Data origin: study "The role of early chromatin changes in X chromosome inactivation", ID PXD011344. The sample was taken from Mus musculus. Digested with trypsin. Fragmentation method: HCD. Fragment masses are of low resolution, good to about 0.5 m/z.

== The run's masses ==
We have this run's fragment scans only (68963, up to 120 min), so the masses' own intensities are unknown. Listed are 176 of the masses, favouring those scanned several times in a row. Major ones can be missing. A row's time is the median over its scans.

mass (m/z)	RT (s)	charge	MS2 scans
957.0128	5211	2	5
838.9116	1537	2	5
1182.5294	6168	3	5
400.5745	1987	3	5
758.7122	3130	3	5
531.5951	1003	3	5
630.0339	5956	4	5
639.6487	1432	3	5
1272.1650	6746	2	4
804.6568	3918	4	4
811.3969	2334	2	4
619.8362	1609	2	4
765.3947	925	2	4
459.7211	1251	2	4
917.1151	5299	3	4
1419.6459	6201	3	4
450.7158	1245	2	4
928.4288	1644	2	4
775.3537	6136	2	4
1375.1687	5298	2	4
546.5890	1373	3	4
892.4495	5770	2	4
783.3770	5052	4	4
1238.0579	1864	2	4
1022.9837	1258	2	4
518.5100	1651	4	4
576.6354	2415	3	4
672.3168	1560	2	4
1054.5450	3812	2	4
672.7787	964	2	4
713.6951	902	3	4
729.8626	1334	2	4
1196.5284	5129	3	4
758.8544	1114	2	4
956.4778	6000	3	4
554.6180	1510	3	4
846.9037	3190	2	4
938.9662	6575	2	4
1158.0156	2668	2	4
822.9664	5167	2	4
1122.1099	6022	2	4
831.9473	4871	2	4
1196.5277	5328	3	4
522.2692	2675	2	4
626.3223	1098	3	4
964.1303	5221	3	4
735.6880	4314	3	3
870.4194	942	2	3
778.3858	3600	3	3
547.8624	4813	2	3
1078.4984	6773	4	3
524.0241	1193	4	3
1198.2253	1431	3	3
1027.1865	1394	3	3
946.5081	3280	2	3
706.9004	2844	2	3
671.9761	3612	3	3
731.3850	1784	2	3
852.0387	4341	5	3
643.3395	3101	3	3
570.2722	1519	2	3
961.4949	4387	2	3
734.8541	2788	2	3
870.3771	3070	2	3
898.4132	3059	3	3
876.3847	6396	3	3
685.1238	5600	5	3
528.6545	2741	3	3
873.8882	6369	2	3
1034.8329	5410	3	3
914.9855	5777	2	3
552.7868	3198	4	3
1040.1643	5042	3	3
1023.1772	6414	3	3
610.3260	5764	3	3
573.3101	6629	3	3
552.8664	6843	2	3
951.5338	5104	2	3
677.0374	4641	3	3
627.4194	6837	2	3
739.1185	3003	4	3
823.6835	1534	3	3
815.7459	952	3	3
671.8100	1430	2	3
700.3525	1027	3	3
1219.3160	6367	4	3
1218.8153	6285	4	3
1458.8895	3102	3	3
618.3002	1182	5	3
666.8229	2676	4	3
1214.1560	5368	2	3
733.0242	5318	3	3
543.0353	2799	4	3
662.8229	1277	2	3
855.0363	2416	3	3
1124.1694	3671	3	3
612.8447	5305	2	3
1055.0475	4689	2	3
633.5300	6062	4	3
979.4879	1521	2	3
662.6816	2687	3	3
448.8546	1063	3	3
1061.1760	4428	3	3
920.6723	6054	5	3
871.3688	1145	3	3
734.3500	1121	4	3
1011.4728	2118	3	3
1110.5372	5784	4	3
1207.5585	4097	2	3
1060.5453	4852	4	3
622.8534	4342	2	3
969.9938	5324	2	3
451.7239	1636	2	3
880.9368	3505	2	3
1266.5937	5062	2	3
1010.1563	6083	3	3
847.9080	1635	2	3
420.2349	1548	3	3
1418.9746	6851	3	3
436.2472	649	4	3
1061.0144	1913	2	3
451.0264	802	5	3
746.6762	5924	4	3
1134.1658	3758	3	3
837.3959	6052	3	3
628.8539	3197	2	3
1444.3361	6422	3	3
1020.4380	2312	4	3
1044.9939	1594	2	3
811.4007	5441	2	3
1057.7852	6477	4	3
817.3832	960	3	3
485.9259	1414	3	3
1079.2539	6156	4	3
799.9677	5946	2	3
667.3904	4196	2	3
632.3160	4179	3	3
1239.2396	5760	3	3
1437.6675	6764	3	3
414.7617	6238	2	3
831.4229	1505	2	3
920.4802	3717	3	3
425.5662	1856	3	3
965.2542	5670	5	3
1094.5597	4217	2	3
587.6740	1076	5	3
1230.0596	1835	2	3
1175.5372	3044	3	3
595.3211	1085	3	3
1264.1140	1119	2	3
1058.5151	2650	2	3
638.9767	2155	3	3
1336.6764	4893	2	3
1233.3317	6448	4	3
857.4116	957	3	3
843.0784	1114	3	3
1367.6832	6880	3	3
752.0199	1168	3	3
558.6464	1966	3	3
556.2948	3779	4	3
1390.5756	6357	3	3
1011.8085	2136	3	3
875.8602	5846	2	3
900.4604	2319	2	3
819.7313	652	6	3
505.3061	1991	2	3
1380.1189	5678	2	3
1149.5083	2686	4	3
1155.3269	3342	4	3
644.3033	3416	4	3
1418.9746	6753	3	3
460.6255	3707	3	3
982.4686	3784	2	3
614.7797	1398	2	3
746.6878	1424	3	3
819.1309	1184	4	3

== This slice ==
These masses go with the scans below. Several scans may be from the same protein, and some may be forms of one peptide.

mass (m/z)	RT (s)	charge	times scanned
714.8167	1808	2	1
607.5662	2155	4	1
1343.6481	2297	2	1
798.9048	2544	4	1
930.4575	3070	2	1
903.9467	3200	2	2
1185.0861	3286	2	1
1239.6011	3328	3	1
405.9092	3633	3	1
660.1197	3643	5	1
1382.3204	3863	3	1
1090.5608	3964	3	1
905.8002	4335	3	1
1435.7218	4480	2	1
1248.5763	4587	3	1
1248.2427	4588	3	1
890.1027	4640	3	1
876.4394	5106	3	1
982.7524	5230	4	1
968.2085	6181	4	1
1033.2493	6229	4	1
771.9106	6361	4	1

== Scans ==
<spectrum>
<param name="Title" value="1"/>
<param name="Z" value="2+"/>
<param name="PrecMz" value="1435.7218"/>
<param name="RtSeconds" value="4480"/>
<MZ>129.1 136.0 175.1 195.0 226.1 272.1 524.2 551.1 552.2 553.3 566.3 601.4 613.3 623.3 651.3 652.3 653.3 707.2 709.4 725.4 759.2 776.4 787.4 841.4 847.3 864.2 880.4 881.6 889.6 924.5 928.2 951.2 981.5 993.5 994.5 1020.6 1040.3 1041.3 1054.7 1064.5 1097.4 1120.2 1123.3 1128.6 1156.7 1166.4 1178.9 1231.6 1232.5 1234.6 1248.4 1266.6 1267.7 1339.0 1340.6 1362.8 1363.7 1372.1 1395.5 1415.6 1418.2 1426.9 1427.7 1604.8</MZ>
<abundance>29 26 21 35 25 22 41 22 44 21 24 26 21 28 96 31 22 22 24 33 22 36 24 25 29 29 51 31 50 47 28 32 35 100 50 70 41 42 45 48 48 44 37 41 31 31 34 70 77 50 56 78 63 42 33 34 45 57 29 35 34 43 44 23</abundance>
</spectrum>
First choice: GHNGWVTQIATTPQFPDMILSASRDK [confident, 99%]
Source protein: Small ribosomal subunit protein RACK1 (Rack1, P68040)
Interpreted peaks: 129.1 y1-H2O, 195.0 b2, 524.2 a5, 552.2 b5, 553.3 b5 isotope, 623.3 a6, 651.3 b6, 652.3 b6 isotope, 776.4 y7, 880.4 b8, 881.6 b8 isotope, 889.6 y8, 993.5 b9, 994.5 b9 isotope, 1020.6 y9, 1064.5 b10, 1232.5 y11, 1266.6 b12, 1267.7 b12 isotope, 1339.0 y24^2+, 1362.8 b25^2+, 1363.7 b13, 1426.9 precursor-H2O^2+, 1604.8 y14

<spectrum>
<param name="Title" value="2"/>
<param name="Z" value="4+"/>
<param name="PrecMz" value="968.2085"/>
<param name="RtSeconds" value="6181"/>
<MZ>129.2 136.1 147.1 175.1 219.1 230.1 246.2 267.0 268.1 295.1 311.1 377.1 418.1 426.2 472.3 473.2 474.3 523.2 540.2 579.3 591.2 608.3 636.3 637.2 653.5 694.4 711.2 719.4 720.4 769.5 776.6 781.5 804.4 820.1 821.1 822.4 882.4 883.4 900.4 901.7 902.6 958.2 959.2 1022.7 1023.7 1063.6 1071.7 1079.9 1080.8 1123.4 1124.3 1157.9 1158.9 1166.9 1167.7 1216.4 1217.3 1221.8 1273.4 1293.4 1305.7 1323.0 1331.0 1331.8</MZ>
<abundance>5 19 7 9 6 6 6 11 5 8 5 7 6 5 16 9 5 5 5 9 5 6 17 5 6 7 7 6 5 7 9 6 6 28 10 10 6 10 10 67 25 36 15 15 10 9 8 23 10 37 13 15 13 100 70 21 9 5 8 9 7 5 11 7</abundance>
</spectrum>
First choice: YMNNITYYFDNVSSNEIYSMDQELLKDYIKR [confident, 99%]
Source protein: La-related protein 1 (Larp1, Q6ZQ58)
Interpreted peaks: 136.1 imm(Y), 175.1 y1, 267.0 a2, 295.1 b2, 523.2 b4, 579.3 y4, 608.3 a5, 636.3 b5, 637.2 b5 isotope, 653.5 y10^2+, 694.4 y5, 719.4 b6-H2O, 776.6 y12^2+, 804.4 y6-H2O, 820.1 y13^2+, 822.4 y6, 882.4 b7-H2O, 883.4 b7-NH3, 900.4 b7, 901.7 y14^2+, 958.2 y15^2+, 1022.7 y16^2+, 1063.6 b8, 1079.9 y17^2+, 1123.4 y18^2+, 1166.9 y19^2+, 1216.4 y20^2+ or b20-H2O^2+, 1273.4 y21^2+, 1305.7 y10, 1331.0 y22^2+

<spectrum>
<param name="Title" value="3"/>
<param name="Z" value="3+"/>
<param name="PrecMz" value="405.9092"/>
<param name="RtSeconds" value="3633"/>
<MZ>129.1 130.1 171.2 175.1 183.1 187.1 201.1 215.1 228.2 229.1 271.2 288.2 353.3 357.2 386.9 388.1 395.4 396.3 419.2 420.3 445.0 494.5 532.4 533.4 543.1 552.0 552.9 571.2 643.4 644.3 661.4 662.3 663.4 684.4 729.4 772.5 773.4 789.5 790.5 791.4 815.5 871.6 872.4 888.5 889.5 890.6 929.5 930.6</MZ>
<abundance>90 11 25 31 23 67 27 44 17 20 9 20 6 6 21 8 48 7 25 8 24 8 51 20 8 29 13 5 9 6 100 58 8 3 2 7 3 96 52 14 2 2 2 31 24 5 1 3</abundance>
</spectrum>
First choice: LDVVKELMLR [confident, 99%]
Source protein: N-alpha-acetyltransferase 25, NatB auxiliary subunit (Naa25, Q8BWZ3)
Interpreted peaks: 175.1 y1, 201.1 a2, 229.1 b2, 271.2 y2-NH3, 288.2 y2, 395.4 y6^2+, 419.2 y3, 420.3 y3 isotope, 445.0 y7^2+, 494.5 y8^2+, 532.4 y4, 533.4 y4 isotope, 552.0 y9^2+, 661.4 y5, 684.4 b6, 772.5 y6-NH3, 773.4 y6-NH3 isotope, 789.5 y6, 790.5 y6 isotope, 888.5 y7

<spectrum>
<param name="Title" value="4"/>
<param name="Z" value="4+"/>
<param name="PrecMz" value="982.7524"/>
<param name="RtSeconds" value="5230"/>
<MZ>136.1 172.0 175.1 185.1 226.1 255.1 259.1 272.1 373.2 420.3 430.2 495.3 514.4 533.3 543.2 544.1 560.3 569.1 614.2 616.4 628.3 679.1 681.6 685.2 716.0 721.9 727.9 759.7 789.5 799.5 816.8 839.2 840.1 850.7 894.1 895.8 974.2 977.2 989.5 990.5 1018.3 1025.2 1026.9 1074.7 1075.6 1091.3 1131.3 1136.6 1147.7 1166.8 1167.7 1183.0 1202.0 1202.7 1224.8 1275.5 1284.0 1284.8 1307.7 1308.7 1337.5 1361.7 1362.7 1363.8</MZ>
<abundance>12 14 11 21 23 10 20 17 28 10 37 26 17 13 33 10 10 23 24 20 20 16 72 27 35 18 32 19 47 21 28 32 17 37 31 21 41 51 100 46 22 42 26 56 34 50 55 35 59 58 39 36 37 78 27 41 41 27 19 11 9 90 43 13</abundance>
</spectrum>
First choice: [Acetyl]-TEQMTLRGTLKGHNGWVTQIATTPQFPDMILSASR [probable, 85%] or anything else [unlikely, 15%]
Source protein: Small ribosomal subunit protein RACK1 (Rack1, P68040)
Interpreted peaks: 175.1 y1, 255.1 b2-H2O, 373.2 a3, 420.3 y4, 495.3 y9^2+, 533.3 y5, 569.1 y10^2+, 628.3 y6-H2O, 681.6 y12^2+, 685.2 b18^3+, 727.9 b19^3+, 989.5 y9, 990.5 y9 isotope, 1026.9 b18^2+, 1091.3 b19^2+, 1131.3 y20^2+, 1136.6 y10, 1147.7 b20^2+, 1183.0 b21^2+, 1224.8 b22-H2O^2+, 1284.0 b23^2+, 1361.7 y12, 1362.7 y12 isotope

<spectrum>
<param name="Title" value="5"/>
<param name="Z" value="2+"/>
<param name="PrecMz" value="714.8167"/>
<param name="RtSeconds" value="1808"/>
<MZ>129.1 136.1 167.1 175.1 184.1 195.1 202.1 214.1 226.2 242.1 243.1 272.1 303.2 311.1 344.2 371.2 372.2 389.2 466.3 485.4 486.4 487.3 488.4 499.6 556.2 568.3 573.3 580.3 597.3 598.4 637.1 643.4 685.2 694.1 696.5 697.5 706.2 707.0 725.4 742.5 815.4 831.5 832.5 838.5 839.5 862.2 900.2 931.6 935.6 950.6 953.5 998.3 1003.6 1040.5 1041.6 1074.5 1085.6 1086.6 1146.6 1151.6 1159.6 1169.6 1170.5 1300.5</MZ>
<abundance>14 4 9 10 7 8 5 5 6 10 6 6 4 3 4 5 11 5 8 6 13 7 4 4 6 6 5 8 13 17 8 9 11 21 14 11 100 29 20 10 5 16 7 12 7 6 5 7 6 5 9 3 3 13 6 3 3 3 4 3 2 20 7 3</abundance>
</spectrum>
First choice: QMESDIQMYQR [confident, 99%]
Source protein: Centromere-associated protein E (Cenpe, Q6RT24)
Interpreted peaks: 136.1 imm(Y), 175.1 y1, 242.1 b2-H2O, 303.2 y2, 371.2 b3-H2O, 372.2 b3-NH3, 389.2 b3, 466.3 y3, 573.3 b5-H2O, 580.3 y4-NH3, 597.3 y4, 706.2 precursor-H2O^2+, 725.4 y5, 815.4 b7-NH3, 838.5 y6, 839.5 y6 isotope, 953.5 y7, 1040.5 y8, 1041.6 y8 isotope, 1151.6 y9-H2O, 1169.6 y9, 1170.5 y9 isotope, 1300.5 y10

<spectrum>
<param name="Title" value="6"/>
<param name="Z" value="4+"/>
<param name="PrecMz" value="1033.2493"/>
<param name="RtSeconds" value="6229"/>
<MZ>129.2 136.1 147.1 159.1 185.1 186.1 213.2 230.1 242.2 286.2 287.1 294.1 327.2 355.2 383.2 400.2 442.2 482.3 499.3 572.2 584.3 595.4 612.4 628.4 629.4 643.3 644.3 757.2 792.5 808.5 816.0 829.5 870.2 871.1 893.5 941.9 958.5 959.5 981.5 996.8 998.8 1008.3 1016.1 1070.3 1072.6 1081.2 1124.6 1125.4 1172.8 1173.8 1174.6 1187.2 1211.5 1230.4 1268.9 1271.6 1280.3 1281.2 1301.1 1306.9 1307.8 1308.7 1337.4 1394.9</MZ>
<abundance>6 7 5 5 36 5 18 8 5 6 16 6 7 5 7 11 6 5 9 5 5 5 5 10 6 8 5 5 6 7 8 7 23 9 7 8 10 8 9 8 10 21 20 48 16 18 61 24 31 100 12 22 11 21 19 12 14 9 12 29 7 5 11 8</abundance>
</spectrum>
First choice: VINDGLFYYEQDLWTEKFEPEYSQIKQEVENFK with an M+1 precursor [likely, 65%] or VINDGLFYYEQDLWTEKFEPEYSQ[Deamidated]IKQEVENFK [unlikely, 15%] or anything else [unlikely, 20%]
Source protein: La-related protein 1 (Larp1, Q6ZQ58), if the peptide is right
Interpreted peaks for the first candidate: 129.2 y1-H2O, 136.1 imm(Y), 147.1 y1, 159.1 imm(W), 185.1 a2, 213.2 b2, 294.1 y2, 327.2 b3, 383.2 y6^2+, 442.2 b4, 482.3 b5-NH3, 499.3 b5, 584.3 a6, 595.4 b6-NH3, 612.4 b6, 870.2 y14^2+, 893.5 y7, 1008.3 y16^2+, 1070.3 y25^3+, 1124.6 y26^3+, 1187.2 y19^2+ or b19-H2O^2+, 1271.6 y20-NH3^2+ or y20-H2O^2+, 1280.3 y20^2+

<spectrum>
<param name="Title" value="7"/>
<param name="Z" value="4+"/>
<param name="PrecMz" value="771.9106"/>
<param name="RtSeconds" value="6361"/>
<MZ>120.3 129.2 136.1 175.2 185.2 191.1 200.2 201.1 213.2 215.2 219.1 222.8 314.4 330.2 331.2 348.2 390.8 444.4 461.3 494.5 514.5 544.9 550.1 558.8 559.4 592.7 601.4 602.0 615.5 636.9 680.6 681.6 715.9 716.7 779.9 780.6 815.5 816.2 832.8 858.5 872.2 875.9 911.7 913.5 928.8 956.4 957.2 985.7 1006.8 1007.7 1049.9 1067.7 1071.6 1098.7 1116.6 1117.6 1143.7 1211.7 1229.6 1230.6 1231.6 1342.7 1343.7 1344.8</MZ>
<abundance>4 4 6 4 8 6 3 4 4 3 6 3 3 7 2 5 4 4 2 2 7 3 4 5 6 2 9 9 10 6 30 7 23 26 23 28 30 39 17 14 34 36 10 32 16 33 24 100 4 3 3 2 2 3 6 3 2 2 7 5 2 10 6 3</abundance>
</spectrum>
First choice: MSELEQLRELLLAQASALQNAESDRLR [confident, 99%]
Source protein: Centromere-associated protein E (Cenpe, Q6RT24)
Interpreted peaks: 175.2 y1, 191.1 a2, 201.1 b2-H2O, 219.1 b2, 222.8 y3^2+, 330.2 b3-H2O, 348.2 b3, 444.4 y3, 461.3 b4, 494.5 b8^2+, 544.9 y9^2+, 558.8 b9^2+, 559.4 y4, 601.4 y10^2+, 615.5 b10^2+, 636.9 y11^2+, 680.6 y12^2+, 715.9 y13^2+, 779.9 y14^2+, 815.5 y15^2+, 832.8 y22^3+, 872.2 y16^2+, 875.9 y23^3+, 913.5 y24^3+, 928.8 y17^2+, 956.4 y25^3+, 1049.9 y19^2+, 1071.6 y9-NH3, 1098.7 b9-H2O, 1116.6 b9, 1117.6 b9 isotope, 1229.6 b10, 1230.6 b10 isotope, 1342.7 b11, 1343.7 b11 isotope

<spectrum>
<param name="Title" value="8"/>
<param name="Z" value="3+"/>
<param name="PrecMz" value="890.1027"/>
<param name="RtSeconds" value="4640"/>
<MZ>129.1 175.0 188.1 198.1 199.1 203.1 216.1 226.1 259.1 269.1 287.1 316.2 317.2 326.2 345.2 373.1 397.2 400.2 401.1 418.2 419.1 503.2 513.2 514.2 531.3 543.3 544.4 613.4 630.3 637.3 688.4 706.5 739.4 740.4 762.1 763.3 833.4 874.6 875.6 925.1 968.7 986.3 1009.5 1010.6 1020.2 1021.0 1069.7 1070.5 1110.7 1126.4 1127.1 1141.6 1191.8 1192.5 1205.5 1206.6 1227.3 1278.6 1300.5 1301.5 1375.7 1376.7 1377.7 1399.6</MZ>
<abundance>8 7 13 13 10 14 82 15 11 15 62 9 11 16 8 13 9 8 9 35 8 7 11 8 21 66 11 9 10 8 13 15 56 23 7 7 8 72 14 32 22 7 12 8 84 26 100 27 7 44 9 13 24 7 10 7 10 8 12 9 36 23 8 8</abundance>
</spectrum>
First choice: NTAMLVCSTPQFPHGVMDPVPEVAK [confident, 99%]
Source protein: Sphingosine-1-phosphate lyase 1 (Sgpl1, Q8R0X7)
Interpreted peaks: 129.1 y1-H2O, 188.1 a2, 198.1 b2-H2O, 216.1 b2, 259.1 a3, 269.1 b3-H2O, 287.1 b3, 317.2 y3, 400.2 b4-H2O, 401.1 b4-NH3, 418.2 b4, 419.1 b4 isotope, 503.2 a5, 513.2 b5-H2O, 531.3 b5, 543.3 y5, 544.4 y5 isotope, 630.3 b6, 688.4 y13^2+, 739.4 y7, 740.4 y7 isotope, 762.1 y14^2+, 833.4 b16-H2O^2+, 874.6 y16^2+, 925.1 y17^2+, 968.7 y18^2+, 1020.2 y19^2+, 1069.7 y20^2+, 1126.4 y21^2+, 1141.6 y11, 1191.8 y22^2+, 1227.3 y23^2+, 1278.6 y12, 1375.7 y13, 1376.7 y13 isotope

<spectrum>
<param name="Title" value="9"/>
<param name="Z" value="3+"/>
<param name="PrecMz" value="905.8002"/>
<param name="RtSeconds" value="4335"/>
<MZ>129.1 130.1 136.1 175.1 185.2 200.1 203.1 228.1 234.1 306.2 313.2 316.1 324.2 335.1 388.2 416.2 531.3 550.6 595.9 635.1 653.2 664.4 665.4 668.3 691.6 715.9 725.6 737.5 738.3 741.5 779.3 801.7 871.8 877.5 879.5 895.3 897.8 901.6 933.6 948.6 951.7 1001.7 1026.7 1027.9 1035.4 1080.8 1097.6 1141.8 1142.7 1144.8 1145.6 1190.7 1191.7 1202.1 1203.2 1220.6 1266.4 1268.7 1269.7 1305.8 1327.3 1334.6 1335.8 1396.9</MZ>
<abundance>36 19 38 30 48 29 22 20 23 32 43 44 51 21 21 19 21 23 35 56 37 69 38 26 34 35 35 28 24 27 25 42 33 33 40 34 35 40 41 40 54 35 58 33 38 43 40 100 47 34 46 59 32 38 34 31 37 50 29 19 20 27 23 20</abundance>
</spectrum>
First choice: AGTDAAHLLGQGIEIPAHALDPTYQR [probable, 90%]
Source protein: Dapper homolog 2 (Dact2, Q7TN08)
Interpreted peaks: 129.1 b2, 136.1 imm(Y), 175.1 y1, 234.1 y3^2+, 388.2 a5, 416.2 b5, 664.4 y5, 665.4 y5 isotope, 668.3 b14^2+, 691.6 y12^2+, 737.5 b8, 779.3 y6, 933.6 y17^2+, 1026.7 b21^2+, 1035.4 b11, 1268.7 y11, 1269.7 y11 isotope, 1334.6 b14

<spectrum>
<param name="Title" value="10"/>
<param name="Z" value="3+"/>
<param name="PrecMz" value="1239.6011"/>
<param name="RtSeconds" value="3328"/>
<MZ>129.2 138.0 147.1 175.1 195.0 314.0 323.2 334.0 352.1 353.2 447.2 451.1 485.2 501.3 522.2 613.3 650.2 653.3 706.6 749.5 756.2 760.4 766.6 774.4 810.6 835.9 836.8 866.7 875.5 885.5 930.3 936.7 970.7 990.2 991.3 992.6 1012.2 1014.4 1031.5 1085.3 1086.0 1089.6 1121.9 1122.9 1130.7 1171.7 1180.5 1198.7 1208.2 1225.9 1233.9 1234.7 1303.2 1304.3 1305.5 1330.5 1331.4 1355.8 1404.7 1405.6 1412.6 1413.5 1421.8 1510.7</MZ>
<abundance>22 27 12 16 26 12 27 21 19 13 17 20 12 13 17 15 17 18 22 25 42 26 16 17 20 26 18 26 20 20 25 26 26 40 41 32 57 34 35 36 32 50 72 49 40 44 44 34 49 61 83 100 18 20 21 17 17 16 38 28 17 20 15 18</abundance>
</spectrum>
First choice: GHQQAQDTSMISEQDSQLLSKPLTCGGGSGIVQSTK [probable, 90%]
Source protein: Centromere-associated protein E (Cenpe, Q6RT24)
Interpreted peaks: 129.2 y1-H2O, 147.1 y1, 195.0 b2, 323.2 b3, 451.1 b4, 522.2 b5, 650.2 b6, 810.6 y17^2+, 875.5 b24^3+, 936.7 b17^2+, 1031.5 y21^2+, 1089.6 y32^3+, 1180.5 b11-NH3, 1233.9 precursor-H2O^3+, 1404.7 y15, 1405.6 y15 isotope, 1413.5 b13

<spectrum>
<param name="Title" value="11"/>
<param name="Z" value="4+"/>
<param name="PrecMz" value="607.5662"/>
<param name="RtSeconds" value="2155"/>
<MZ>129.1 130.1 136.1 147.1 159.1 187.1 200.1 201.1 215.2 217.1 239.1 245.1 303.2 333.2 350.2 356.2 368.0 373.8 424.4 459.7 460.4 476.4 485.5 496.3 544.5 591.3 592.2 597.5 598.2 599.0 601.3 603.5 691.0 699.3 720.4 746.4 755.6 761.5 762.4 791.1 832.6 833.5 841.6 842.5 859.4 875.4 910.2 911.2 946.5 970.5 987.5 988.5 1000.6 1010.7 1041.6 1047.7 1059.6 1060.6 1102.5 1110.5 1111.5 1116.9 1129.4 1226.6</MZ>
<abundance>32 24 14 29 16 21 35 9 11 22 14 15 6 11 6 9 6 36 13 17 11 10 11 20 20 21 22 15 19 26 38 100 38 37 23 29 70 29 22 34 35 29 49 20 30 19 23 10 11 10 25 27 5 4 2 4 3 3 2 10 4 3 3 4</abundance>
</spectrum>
First choice: VRPLNSREEELGEATHIYWK [probable, 90%]
Source protein: Centromere-associated protein E (Cenpe, Q6RT24)
Interpreted peaks: 136.1 imm(Y), 147.1 y1, 159.1 imm(W), 239.1 b2-NH3, 333.2 y2, 373.8 y5^2+, 424.4 y6^2+, 459.7 y7^2+, 496.3 y3, 591.3 y4-H2O, 691.0 b12^2+, 699.3 b18^3+, 746.4 y5, 755.6 b13^2+, 791.1 b14^2+, 832.6 b15-H2O^2+, 841.6 b15^2+, 910.2 b16^2+

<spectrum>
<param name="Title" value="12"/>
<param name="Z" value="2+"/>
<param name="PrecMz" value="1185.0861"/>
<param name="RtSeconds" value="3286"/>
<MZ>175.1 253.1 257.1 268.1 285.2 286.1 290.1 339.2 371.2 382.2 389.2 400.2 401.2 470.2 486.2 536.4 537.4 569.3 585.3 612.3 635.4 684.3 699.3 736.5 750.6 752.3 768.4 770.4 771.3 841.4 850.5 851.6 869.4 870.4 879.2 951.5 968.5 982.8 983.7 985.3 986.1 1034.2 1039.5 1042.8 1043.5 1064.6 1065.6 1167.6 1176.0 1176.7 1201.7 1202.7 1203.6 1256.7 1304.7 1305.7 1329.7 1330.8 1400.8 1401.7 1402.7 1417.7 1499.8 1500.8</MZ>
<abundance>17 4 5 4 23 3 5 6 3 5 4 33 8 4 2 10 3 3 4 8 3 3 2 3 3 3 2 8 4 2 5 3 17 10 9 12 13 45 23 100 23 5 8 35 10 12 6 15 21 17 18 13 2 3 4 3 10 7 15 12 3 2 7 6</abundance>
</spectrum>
First choice: FHDPDSAVVAQHLTNTVFVDR with an M+1 precursor [probable, 90%]
Source protein: Serine and arginine-rich splicing factor 11 (Srsf11, E9Q6E5)
Interpreted peaks: 175.1 y1, 257.1 a2, 268.1 b2-NH3, 285.2 b2, 290.1 y2, 371.2 y3-H2O, 382.2 b3-H2O, 389.2 y3, 400.2 b3, 401.2 b3 isotope, 536.4 y4, 537.4 y4 isotope, 612.3 b5, 635.4 y5, 699.3 b6, 736.5 y6, 750.6 y13^2+, 752.3 b7-H2O, 770.4 b7, 771.3 b7 isotope, 841.4 a8, 850.5 y7, 851.6 y7 isotope, 869.4 b8, 870.4 b8 isotope, 879.2 y16^2+, 951.5 y8, 968.5 b9, 985.3 y18^2+, 1039.5 b10, 1042.8 y19^2+, 1064.6 y9, 1065.6 y9 isotope, 1167.6 b11, 1201.7 y10, 1202.7 y10 isotope, 1304.7 b12, 1305.7 b12 isotope, 1329.7 y11, 1330.8 y11 isotope, 1400.8 y12, 1401.7 y12 isotope, 1417.7 b13, 1499.8 y13

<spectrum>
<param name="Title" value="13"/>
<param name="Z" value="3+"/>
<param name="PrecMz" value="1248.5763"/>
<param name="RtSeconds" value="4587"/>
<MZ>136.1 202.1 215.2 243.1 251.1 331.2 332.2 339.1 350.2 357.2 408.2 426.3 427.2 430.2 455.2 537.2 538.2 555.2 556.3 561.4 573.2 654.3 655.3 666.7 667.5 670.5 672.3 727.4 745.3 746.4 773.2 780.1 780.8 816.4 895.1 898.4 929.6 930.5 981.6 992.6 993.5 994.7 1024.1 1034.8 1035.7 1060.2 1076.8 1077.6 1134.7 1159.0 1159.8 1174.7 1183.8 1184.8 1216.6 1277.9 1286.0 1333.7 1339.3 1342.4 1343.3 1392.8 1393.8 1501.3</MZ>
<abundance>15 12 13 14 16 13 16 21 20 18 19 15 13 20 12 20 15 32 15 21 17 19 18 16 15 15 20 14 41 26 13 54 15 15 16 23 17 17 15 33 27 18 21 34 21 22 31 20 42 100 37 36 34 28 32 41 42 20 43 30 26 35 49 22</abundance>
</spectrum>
First choice: ELNSEVASETESTVDSEFSRPQFEDLAPSPTSEK with an M+1 precursor [likely, 75%] or ELNSEVASETESTVDSEFSRPQ[Deamidated]FEDLAPSPTSEK [unlikely, 10%] or anything else [unlikely, 15%]
Source protein: Dystrobrevin alpha (Dtna, Q9D2N4)
Interpreted peaks for the first candidate: 215.2 a2, 243.1 b2, 339.1 b3-H2O, 357.2 b3, 555.2 b5-H2O, 556.3 b5-H2O isotope, 561.4 y5, 573.2 b5, 654.3 b6-H2O, 672.3 b6, 727.4 y7-H2O, 745.3 y7, 746.4 y7 isotope, 816.4 y8, 895.1 y16^2+ or y24^3+, 929.6 y9, 1024.1 y18-H2O^2+, 1076.8 y19^2+, 1174.7 y21-H2O^2+, 1183.8 y21^2+, 1277.9 y23^2+, 1286.0 b23^2+, 1342.4 y24^2+, 1392.8 y25^2+

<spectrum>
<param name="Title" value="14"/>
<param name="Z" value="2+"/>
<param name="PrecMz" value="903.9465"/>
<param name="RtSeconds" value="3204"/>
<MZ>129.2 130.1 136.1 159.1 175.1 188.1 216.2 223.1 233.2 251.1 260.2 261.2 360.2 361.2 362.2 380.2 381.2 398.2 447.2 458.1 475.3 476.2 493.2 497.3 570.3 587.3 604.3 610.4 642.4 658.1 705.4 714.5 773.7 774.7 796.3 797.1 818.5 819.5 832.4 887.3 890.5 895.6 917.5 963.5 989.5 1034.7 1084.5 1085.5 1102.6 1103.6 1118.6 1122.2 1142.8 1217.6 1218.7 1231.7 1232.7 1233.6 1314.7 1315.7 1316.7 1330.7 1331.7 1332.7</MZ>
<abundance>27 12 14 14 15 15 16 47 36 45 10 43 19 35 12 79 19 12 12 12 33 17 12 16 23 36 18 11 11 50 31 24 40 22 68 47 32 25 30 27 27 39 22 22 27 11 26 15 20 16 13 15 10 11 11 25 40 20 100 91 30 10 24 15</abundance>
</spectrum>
First choice: NTPYVNEVSN[Deamidated]DEALLK [likely, 65%] or anything else [unlikely, 35%]
Source protein: Centromere-associated protein E (Cenpe, Q6RT24), if the peptide is right
Interpreted peaks: 129.2 y1-H2O, 136.1 imm(Y), 188.1 a2, 216.2 b2, 260.2 y2, 458.1 b4-H2O, 796.3 y14^2+, 818.5 b7, 890.5 y8, 917.5 b8, 989.5 y9, 1102.6 b10-NH3, 1103.6 b10-NH3 isotope, 1118.6 y10, 1217.6 b11-NH3, 1232.7 y11, 1233.6 y11 isotope, 1331.7 y12, 1332.7 y12 isotope

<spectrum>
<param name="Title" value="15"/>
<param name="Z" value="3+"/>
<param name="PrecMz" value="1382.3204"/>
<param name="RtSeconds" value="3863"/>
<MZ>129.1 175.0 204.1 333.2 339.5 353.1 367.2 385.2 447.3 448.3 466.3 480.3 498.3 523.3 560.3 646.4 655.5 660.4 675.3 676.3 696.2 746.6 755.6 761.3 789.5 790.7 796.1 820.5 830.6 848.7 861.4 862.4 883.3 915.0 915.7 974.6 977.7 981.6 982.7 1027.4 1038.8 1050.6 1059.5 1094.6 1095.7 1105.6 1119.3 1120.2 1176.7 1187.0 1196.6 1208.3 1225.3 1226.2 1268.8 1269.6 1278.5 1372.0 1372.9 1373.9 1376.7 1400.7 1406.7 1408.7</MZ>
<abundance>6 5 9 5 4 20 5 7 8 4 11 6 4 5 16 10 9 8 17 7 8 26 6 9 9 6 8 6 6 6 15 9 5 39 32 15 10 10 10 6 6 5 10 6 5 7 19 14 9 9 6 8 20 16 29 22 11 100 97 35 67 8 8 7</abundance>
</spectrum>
First choice: TNHIGHTGYLNTVTVSPDGSLCASGGKDGQAMLWDLNEGK with an M+1 precursor [likely, 80%] or TNHIGHTGYLNTVTVSPDGSLCASGGKDGQ[Deamidated]AMLWDLNEGK [unlikely, 5%] or anything else [unlikely, 15%]
Source protein: Small ribosomal subunit protein RACK1 (Rack1, P68040)
Interpreted peaks for the first candidate: 129.1 y1-H2O, 204.1 y2, 333.2 y3, 353.1 b3, 447.3 y4, 466.3 b4, 523.3 b5, 560.3 y5, 655.5 b12^2+, 660.4 b6, 675.3 y6, 676.3 y6 isotope, 746.6 y22^3+ or b14-H2O^2+, 755.6 b14^2+, 761.3 b7, 848.7 b16^2+, 861.4 y7, 862.4 y7 isotope, 974.6 y8, 981.6 b9, 1094.6 b10, 1095.7 b10 isotope, 1105.6 y9, 1119.3 y22^2+, 1176.7 y23^2+ or y10, 1225.3 y24^2+, 1268.8 y25^2+, 1408.7 b13

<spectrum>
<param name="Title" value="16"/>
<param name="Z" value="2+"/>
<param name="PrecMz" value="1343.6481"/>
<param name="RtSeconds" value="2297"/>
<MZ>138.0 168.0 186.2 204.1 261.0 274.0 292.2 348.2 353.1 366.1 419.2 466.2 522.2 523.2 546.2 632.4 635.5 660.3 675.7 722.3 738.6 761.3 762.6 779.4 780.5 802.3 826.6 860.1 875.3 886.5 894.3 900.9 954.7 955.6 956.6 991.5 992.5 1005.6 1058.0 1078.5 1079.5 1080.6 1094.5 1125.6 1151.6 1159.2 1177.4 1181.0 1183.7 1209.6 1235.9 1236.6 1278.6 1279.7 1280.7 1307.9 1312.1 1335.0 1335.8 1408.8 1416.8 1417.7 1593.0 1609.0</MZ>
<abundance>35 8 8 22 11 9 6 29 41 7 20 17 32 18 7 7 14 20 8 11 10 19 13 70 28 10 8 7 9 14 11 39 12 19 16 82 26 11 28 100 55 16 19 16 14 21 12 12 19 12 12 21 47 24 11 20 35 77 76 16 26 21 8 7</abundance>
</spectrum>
First choice: TNHIGHTGYLNTVTVSPDGSLCASGGK [confident, 99%]
Source protein: Small ribosomal subunit protein RACK1 (Rack1, P68040)
Interpreted peaks: 186.2 y2-H2O, 204.1 y2, 261.0 y3, 348.2 y4, 353.1 b3, 419.2 y5, 466.2 b4, 522.2 y6, 523.2 b5, 632.4 a6, 635.5 y7, 660.3 b6, 722.3 y8, 761.3 b7, 779.4 y9, 780.5 y9 isotope, 894.3 y10, 954.7 b18^2+ or y20-H2O^2+, 991.5 y11, 992.5 y11 isotope, 1078.5 y12, 1079.5 y12 isotope, 1094.5 b10, 1177.4 y13, 1278.6 y14, 1279.7 y14 isotope, 1335.0 precursor-H2O^2+, 1408.8 b13, 1609.0 b15

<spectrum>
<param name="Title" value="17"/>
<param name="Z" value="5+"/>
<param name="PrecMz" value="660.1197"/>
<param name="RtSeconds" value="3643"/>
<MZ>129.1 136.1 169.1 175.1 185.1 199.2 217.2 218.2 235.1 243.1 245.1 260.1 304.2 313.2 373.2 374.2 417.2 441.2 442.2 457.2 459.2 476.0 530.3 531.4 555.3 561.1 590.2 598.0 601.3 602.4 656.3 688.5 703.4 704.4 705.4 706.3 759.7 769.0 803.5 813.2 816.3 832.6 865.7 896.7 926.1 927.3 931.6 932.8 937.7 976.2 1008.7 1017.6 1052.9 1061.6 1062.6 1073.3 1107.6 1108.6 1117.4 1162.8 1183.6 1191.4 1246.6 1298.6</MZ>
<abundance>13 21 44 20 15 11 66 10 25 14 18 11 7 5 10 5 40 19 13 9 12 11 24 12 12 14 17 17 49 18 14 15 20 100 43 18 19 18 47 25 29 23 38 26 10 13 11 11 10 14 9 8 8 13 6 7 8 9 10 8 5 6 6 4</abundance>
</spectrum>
First choice: IMQNTDPHSQEYVEHLKDEAQVCAIIER [confident, 99%]
Source protein: Eukaryotic translation initiation factor 3 subunit C (Eif3c, Q8R1B4)
Interpreted peaks: 136.1 imm(Y), 175.1 y1, 217.2 a2, 245.1 b2, 304.2 y2, 373.2 b3, 417.2 y3, 459.2 a4, 530.3 y4, 601.3 y5, 602.4 y5 isotope, 703.4 b6, 704.4 y6, 705.4 y6 isotope, 803.5 y7, 813.2 y14^2+, 865.7 y22^3+, 927.3 y16^2+, 937.7 y24^3+, 1008.7 y17^2+, 1073.3 y18^2+, 1183.6 b20^2+, 1246.6 y11

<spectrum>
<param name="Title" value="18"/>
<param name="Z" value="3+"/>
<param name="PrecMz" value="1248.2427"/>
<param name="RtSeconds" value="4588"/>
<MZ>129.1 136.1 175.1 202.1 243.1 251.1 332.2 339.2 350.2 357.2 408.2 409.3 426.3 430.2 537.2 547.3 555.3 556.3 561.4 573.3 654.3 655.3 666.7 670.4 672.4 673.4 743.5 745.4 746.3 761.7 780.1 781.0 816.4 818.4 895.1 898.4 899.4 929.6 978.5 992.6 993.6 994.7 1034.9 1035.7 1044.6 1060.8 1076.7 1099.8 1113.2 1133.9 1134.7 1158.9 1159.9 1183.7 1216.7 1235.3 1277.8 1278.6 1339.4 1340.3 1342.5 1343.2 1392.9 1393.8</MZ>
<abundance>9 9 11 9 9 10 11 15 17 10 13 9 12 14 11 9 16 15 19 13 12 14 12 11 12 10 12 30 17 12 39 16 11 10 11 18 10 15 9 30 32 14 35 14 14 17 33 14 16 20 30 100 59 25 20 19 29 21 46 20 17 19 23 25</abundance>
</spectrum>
First choice: ELNSEVASETESTVDSEFSRPQFEDLAPSPTSEK [confident, 99%]
Source protein: Dystrobrevin alpha (Dtna, Q9D2N4)
Interpreted peaks: 129.1 y1-H2O, 243.1 b2, 339.2 b3-H2O, 357.2 b3, 426.3 b4-H2O, 555.3 b5-H2O, 561.4 y5, 573.3 b5, 654.3 b6-H2O, 655.3 b6-NH3, 672.4 b6, 743.5 b7, 745.4 y7, 746.3 y7 isotope, 816.4 y8, 895.1 y16^2+ or y24^3+, 929.6 y9, 1044.6 y10, 1076.7 y19^2+, 1099.8 b20^2+, 1183.7 y21^2+, 1277.8 y23^2+, 1342.5 y24^2+, 1392.9 y25^2+

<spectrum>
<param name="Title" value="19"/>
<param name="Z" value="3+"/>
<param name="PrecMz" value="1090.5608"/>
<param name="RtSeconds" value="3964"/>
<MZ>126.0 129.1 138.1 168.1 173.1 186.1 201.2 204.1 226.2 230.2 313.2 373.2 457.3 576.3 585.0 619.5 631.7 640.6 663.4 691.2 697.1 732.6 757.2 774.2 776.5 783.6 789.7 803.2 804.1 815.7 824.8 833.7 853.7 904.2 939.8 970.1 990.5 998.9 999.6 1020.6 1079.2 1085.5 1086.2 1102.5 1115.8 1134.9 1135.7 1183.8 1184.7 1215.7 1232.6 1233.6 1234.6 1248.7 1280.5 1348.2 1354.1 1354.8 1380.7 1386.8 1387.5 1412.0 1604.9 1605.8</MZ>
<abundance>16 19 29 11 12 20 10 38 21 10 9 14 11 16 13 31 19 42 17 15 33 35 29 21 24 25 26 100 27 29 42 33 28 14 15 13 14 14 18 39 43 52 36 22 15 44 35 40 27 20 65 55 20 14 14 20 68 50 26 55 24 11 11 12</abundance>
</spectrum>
Relative to scan 1, the neutral mass is about 399.23 Da heavier. Recurring here: that scan's y7, y9, y11 and y14.
First choice: GTLKGHNGWVTQIATTPQFPDMILSASRDK [probable, 90%]
Source protein: Small ribosomal subunit protein RACK1 (Rack1, P68040)
Interpreted peaks: 129.1 y1-H2O, 457.3 b5, 640.6 b12^2+, 663.4 y6, 697.1 b13^2+, 732.6 b14^2+, 774.2 b15-H2O^2+ or y21^3+, 776.5 y7, 803.2 y14^2+, 824.8 b16-H2O^2+, 833.7 b16^2+, 853.7 y15^2+, 904.2 y16^2+, 939.8 y17^2+, 1020.6 y9, 1215.7 y11-NH3, 1232.6 y11, 1233.6 y11 isotope, 1604.9 y14, 1605.8 y14 isotope

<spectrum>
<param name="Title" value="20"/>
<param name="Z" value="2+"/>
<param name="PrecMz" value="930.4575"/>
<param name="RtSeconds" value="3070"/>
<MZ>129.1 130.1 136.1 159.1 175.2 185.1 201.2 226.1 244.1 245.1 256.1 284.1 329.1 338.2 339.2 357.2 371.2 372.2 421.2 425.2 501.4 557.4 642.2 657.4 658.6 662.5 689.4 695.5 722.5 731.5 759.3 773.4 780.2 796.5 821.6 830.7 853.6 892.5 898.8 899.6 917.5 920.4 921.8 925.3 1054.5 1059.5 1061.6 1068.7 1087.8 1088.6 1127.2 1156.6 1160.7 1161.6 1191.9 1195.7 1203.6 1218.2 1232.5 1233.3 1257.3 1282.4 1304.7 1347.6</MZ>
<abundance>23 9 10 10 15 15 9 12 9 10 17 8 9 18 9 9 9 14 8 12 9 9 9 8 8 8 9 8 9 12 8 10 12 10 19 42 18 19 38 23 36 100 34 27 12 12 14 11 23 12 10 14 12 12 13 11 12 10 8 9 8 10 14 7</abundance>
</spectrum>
First choice: TVHSMTMEGIEIENLR [confident, 99%]
Source protein: a variant or close relative of Centromere-associated protein E (Cenpe, Q6RT24)
Interpreted peaks: 175.2 y1, 201.2 b2, 338.2 b3, 425.2 b4, 657.4 b6, 773.4 y6, 830.7 y14^2+, 917.5 b8, 921.8 precursor-H2O^2+, 1203.6 y10, 1304.7 y11

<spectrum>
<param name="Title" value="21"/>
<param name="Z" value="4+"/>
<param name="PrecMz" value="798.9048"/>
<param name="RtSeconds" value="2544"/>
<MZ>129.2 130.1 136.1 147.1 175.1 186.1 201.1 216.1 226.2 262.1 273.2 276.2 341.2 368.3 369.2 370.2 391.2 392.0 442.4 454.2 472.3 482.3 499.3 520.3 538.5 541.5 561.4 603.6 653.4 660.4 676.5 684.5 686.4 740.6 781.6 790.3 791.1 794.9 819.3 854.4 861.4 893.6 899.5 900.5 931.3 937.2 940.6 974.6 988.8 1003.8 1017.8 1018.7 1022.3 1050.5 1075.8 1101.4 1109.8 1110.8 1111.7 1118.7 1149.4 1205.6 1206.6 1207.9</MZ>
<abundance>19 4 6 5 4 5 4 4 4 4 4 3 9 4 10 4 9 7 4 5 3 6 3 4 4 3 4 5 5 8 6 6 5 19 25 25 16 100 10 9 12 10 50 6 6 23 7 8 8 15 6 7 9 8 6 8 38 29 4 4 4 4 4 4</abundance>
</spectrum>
First choice: QGSLINSFKPSGPTAASCQLSSGDKAVGQGTAK [probable, 90%]
Source protein: Nuclear pore complex protein Nup214 (Nup214, Q80U93)
Interpreted peaks: 129.2 y1-H2O, 147.1 y1, 186.1 b2, 201.1 y2-NH3, 273.2 b3, 369.2 b4-NH3, 482.3 b5-NH3, 499.3 b5, 561.4 y6, 660.4 y7, 819.3 y17^2+ or a8, 854.4 y18^2+, 940.6 y20^2+, 974.6 y10, 1017.8 y22^2+, 1022.3 y32^3+, 1109.8 y24^2+, 1118.7 y12, 1205.6 y13

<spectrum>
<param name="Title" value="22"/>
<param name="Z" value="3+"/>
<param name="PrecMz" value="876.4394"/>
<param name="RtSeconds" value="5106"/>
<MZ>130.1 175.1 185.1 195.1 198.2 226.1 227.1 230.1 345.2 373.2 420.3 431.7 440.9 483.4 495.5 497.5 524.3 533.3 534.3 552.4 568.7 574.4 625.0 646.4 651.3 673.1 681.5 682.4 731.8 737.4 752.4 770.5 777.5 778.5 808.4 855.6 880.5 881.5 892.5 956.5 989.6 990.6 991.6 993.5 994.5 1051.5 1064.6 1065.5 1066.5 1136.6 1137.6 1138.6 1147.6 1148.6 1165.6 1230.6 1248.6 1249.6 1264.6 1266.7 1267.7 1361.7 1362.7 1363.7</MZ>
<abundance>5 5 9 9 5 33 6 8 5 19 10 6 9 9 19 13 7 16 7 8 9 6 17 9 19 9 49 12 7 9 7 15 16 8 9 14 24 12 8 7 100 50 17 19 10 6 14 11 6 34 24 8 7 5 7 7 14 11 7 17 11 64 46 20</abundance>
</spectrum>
Against scan 1, the neutral mass is about 243.13 Da lighter. The peaks in common include that scan's b2, b5, b6, b8, b9, b10 and b12. Moved by the same mass: that scan's y7 to 533.3 (y5 here), y8 to 646.4 (y6 here), y9 to 777.5 (y7 here), y11 to 989.6 (y9 here), y14 to 1361.7 (y12 here).
First choice: GHNGWVTQIATTPQFPDMILSASR [confident, 99%]
Source protein: Small ribosomal subunit protein RACK1 (Rack1, P68040)
Interpreted peaks: 175.1 y1, 195.1 b2, 420.3 y4, 440.9 b8^2+, 495.5 y9^2+, 497.5 b9^2+, 524.3 a5, 533.3 y5, 552.4 b5, 625.0 b12-H2O^2+, 646.4 y6, 651.3 b6, 681.5 y12^2+, 731.8 y13^2+, 737.4 b14-H2O^2+, 752.4 b7, 777.5 y7, 778.5 y7 isotope, 880.5 b8, 881.5 b8 isotope, 892.5 y8, 989.6 y9, 990.6 y9 isotope, 993.5 b9, 994.5 b9 isotope, 1064.6 b10, 1065.5 b10 isotope, 1136.6 y10, 1137.6 y10 isotope, 1147.6 b11-H2O, 1165.6 b11, 1248.6 b12-H2O, 1249.6 b12-H2O isotope, 1264.6 y11, 1266.7 b12, 1267.7 b12 isotope, 1361.7 y12, 1362.7 y12 isotope

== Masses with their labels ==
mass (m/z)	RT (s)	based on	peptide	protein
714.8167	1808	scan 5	QMESDIQMYQR	Cenpe
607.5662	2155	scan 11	VRPLNSREEELGEATHIYWK	Cenpe
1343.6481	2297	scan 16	TNHIGHTGYLNTVTVSPDGSLCASGGK	Rack1
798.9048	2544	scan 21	QGSLINSFKPSGPTAASCQLSSGDKAVGQGTAK	Nup214
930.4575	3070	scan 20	TVHSMTMEGIEIENLR	a variant or close relative of Cenpe
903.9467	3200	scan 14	NTPYVNEVSN[Deamidated]DEALLK (uncertain)	Cenpe, if the peptide is right
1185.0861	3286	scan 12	FHDPDSAVVAQHLTNTVFVDR with an M+1 precursor	Srsf11
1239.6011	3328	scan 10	GHQQAQDTSMISEQDSQLLSKPLTCGGGSGIVQSTK	Cenpe
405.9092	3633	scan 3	LDVVKELMLR	Naa25
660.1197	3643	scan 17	IMQNTDPHSQEYVEHLKDEAQVCAIIER	Eif3c
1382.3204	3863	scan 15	TNHIGHTGYLNTVTVSPDGSLCASGGKDGQAMLWDLNEGK with an M+1 precursor (uncertain)	Rack1
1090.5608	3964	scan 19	GTLKGHNGWVTQIATTPQFPDMILSASRDK	Rack1
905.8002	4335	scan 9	AGTDAAHLLGQGIEIPAHALDPTYQR	Dact2
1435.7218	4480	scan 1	GHNGWVTQIATTPQFPDMILSASRDK	Rack1
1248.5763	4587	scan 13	ELNSEVASETESTVDSEFSRPQFEDLAPSPTSEK with an M+1 precursor (modification uncertain)	Dtna
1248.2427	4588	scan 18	ELNSEVASETESTVDSEFSRPQFEDLAPSPTSEK	Dtna
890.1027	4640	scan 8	NTAMLVCSTPQFPHGVMDPVPEVAK	Sgpl1
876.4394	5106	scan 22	GHNGWVTQIATTPQFPDMILSASR	Rack1
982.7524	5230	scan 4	[Acetyl]-TEQMTLRGTLKGHNGWVTQIATTPQFPDMILSASR	Rack1
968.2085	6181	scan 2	YMNNITYYFDNVSSNEIYSMDQELLKDYIKR	Larp1
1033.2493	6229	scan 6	VINDGLFYYEQDLWTEKFEPEYSQIKQEVENFK with an M+1 precursor (uncertain)	Larp1, if the peptide is right
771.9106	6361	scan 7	MSELEQLRELLLAQASALQNAESDRLR	Cenpe

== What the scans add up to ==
- Scans 1, 4, 15, 16, 19 and 22: 6 peptides of Small ribosomal subunit protein RACK1 (Rack1, P68040). These scans cover residues 2-38 and 186-225 of its 317 residues.
- Scans 5, 7, 10, 11 and 20: 5 peptides of Centromere-associated protein E (Cenpe, Q6RT24) or of its close relatives. Scan 14 may belong here too.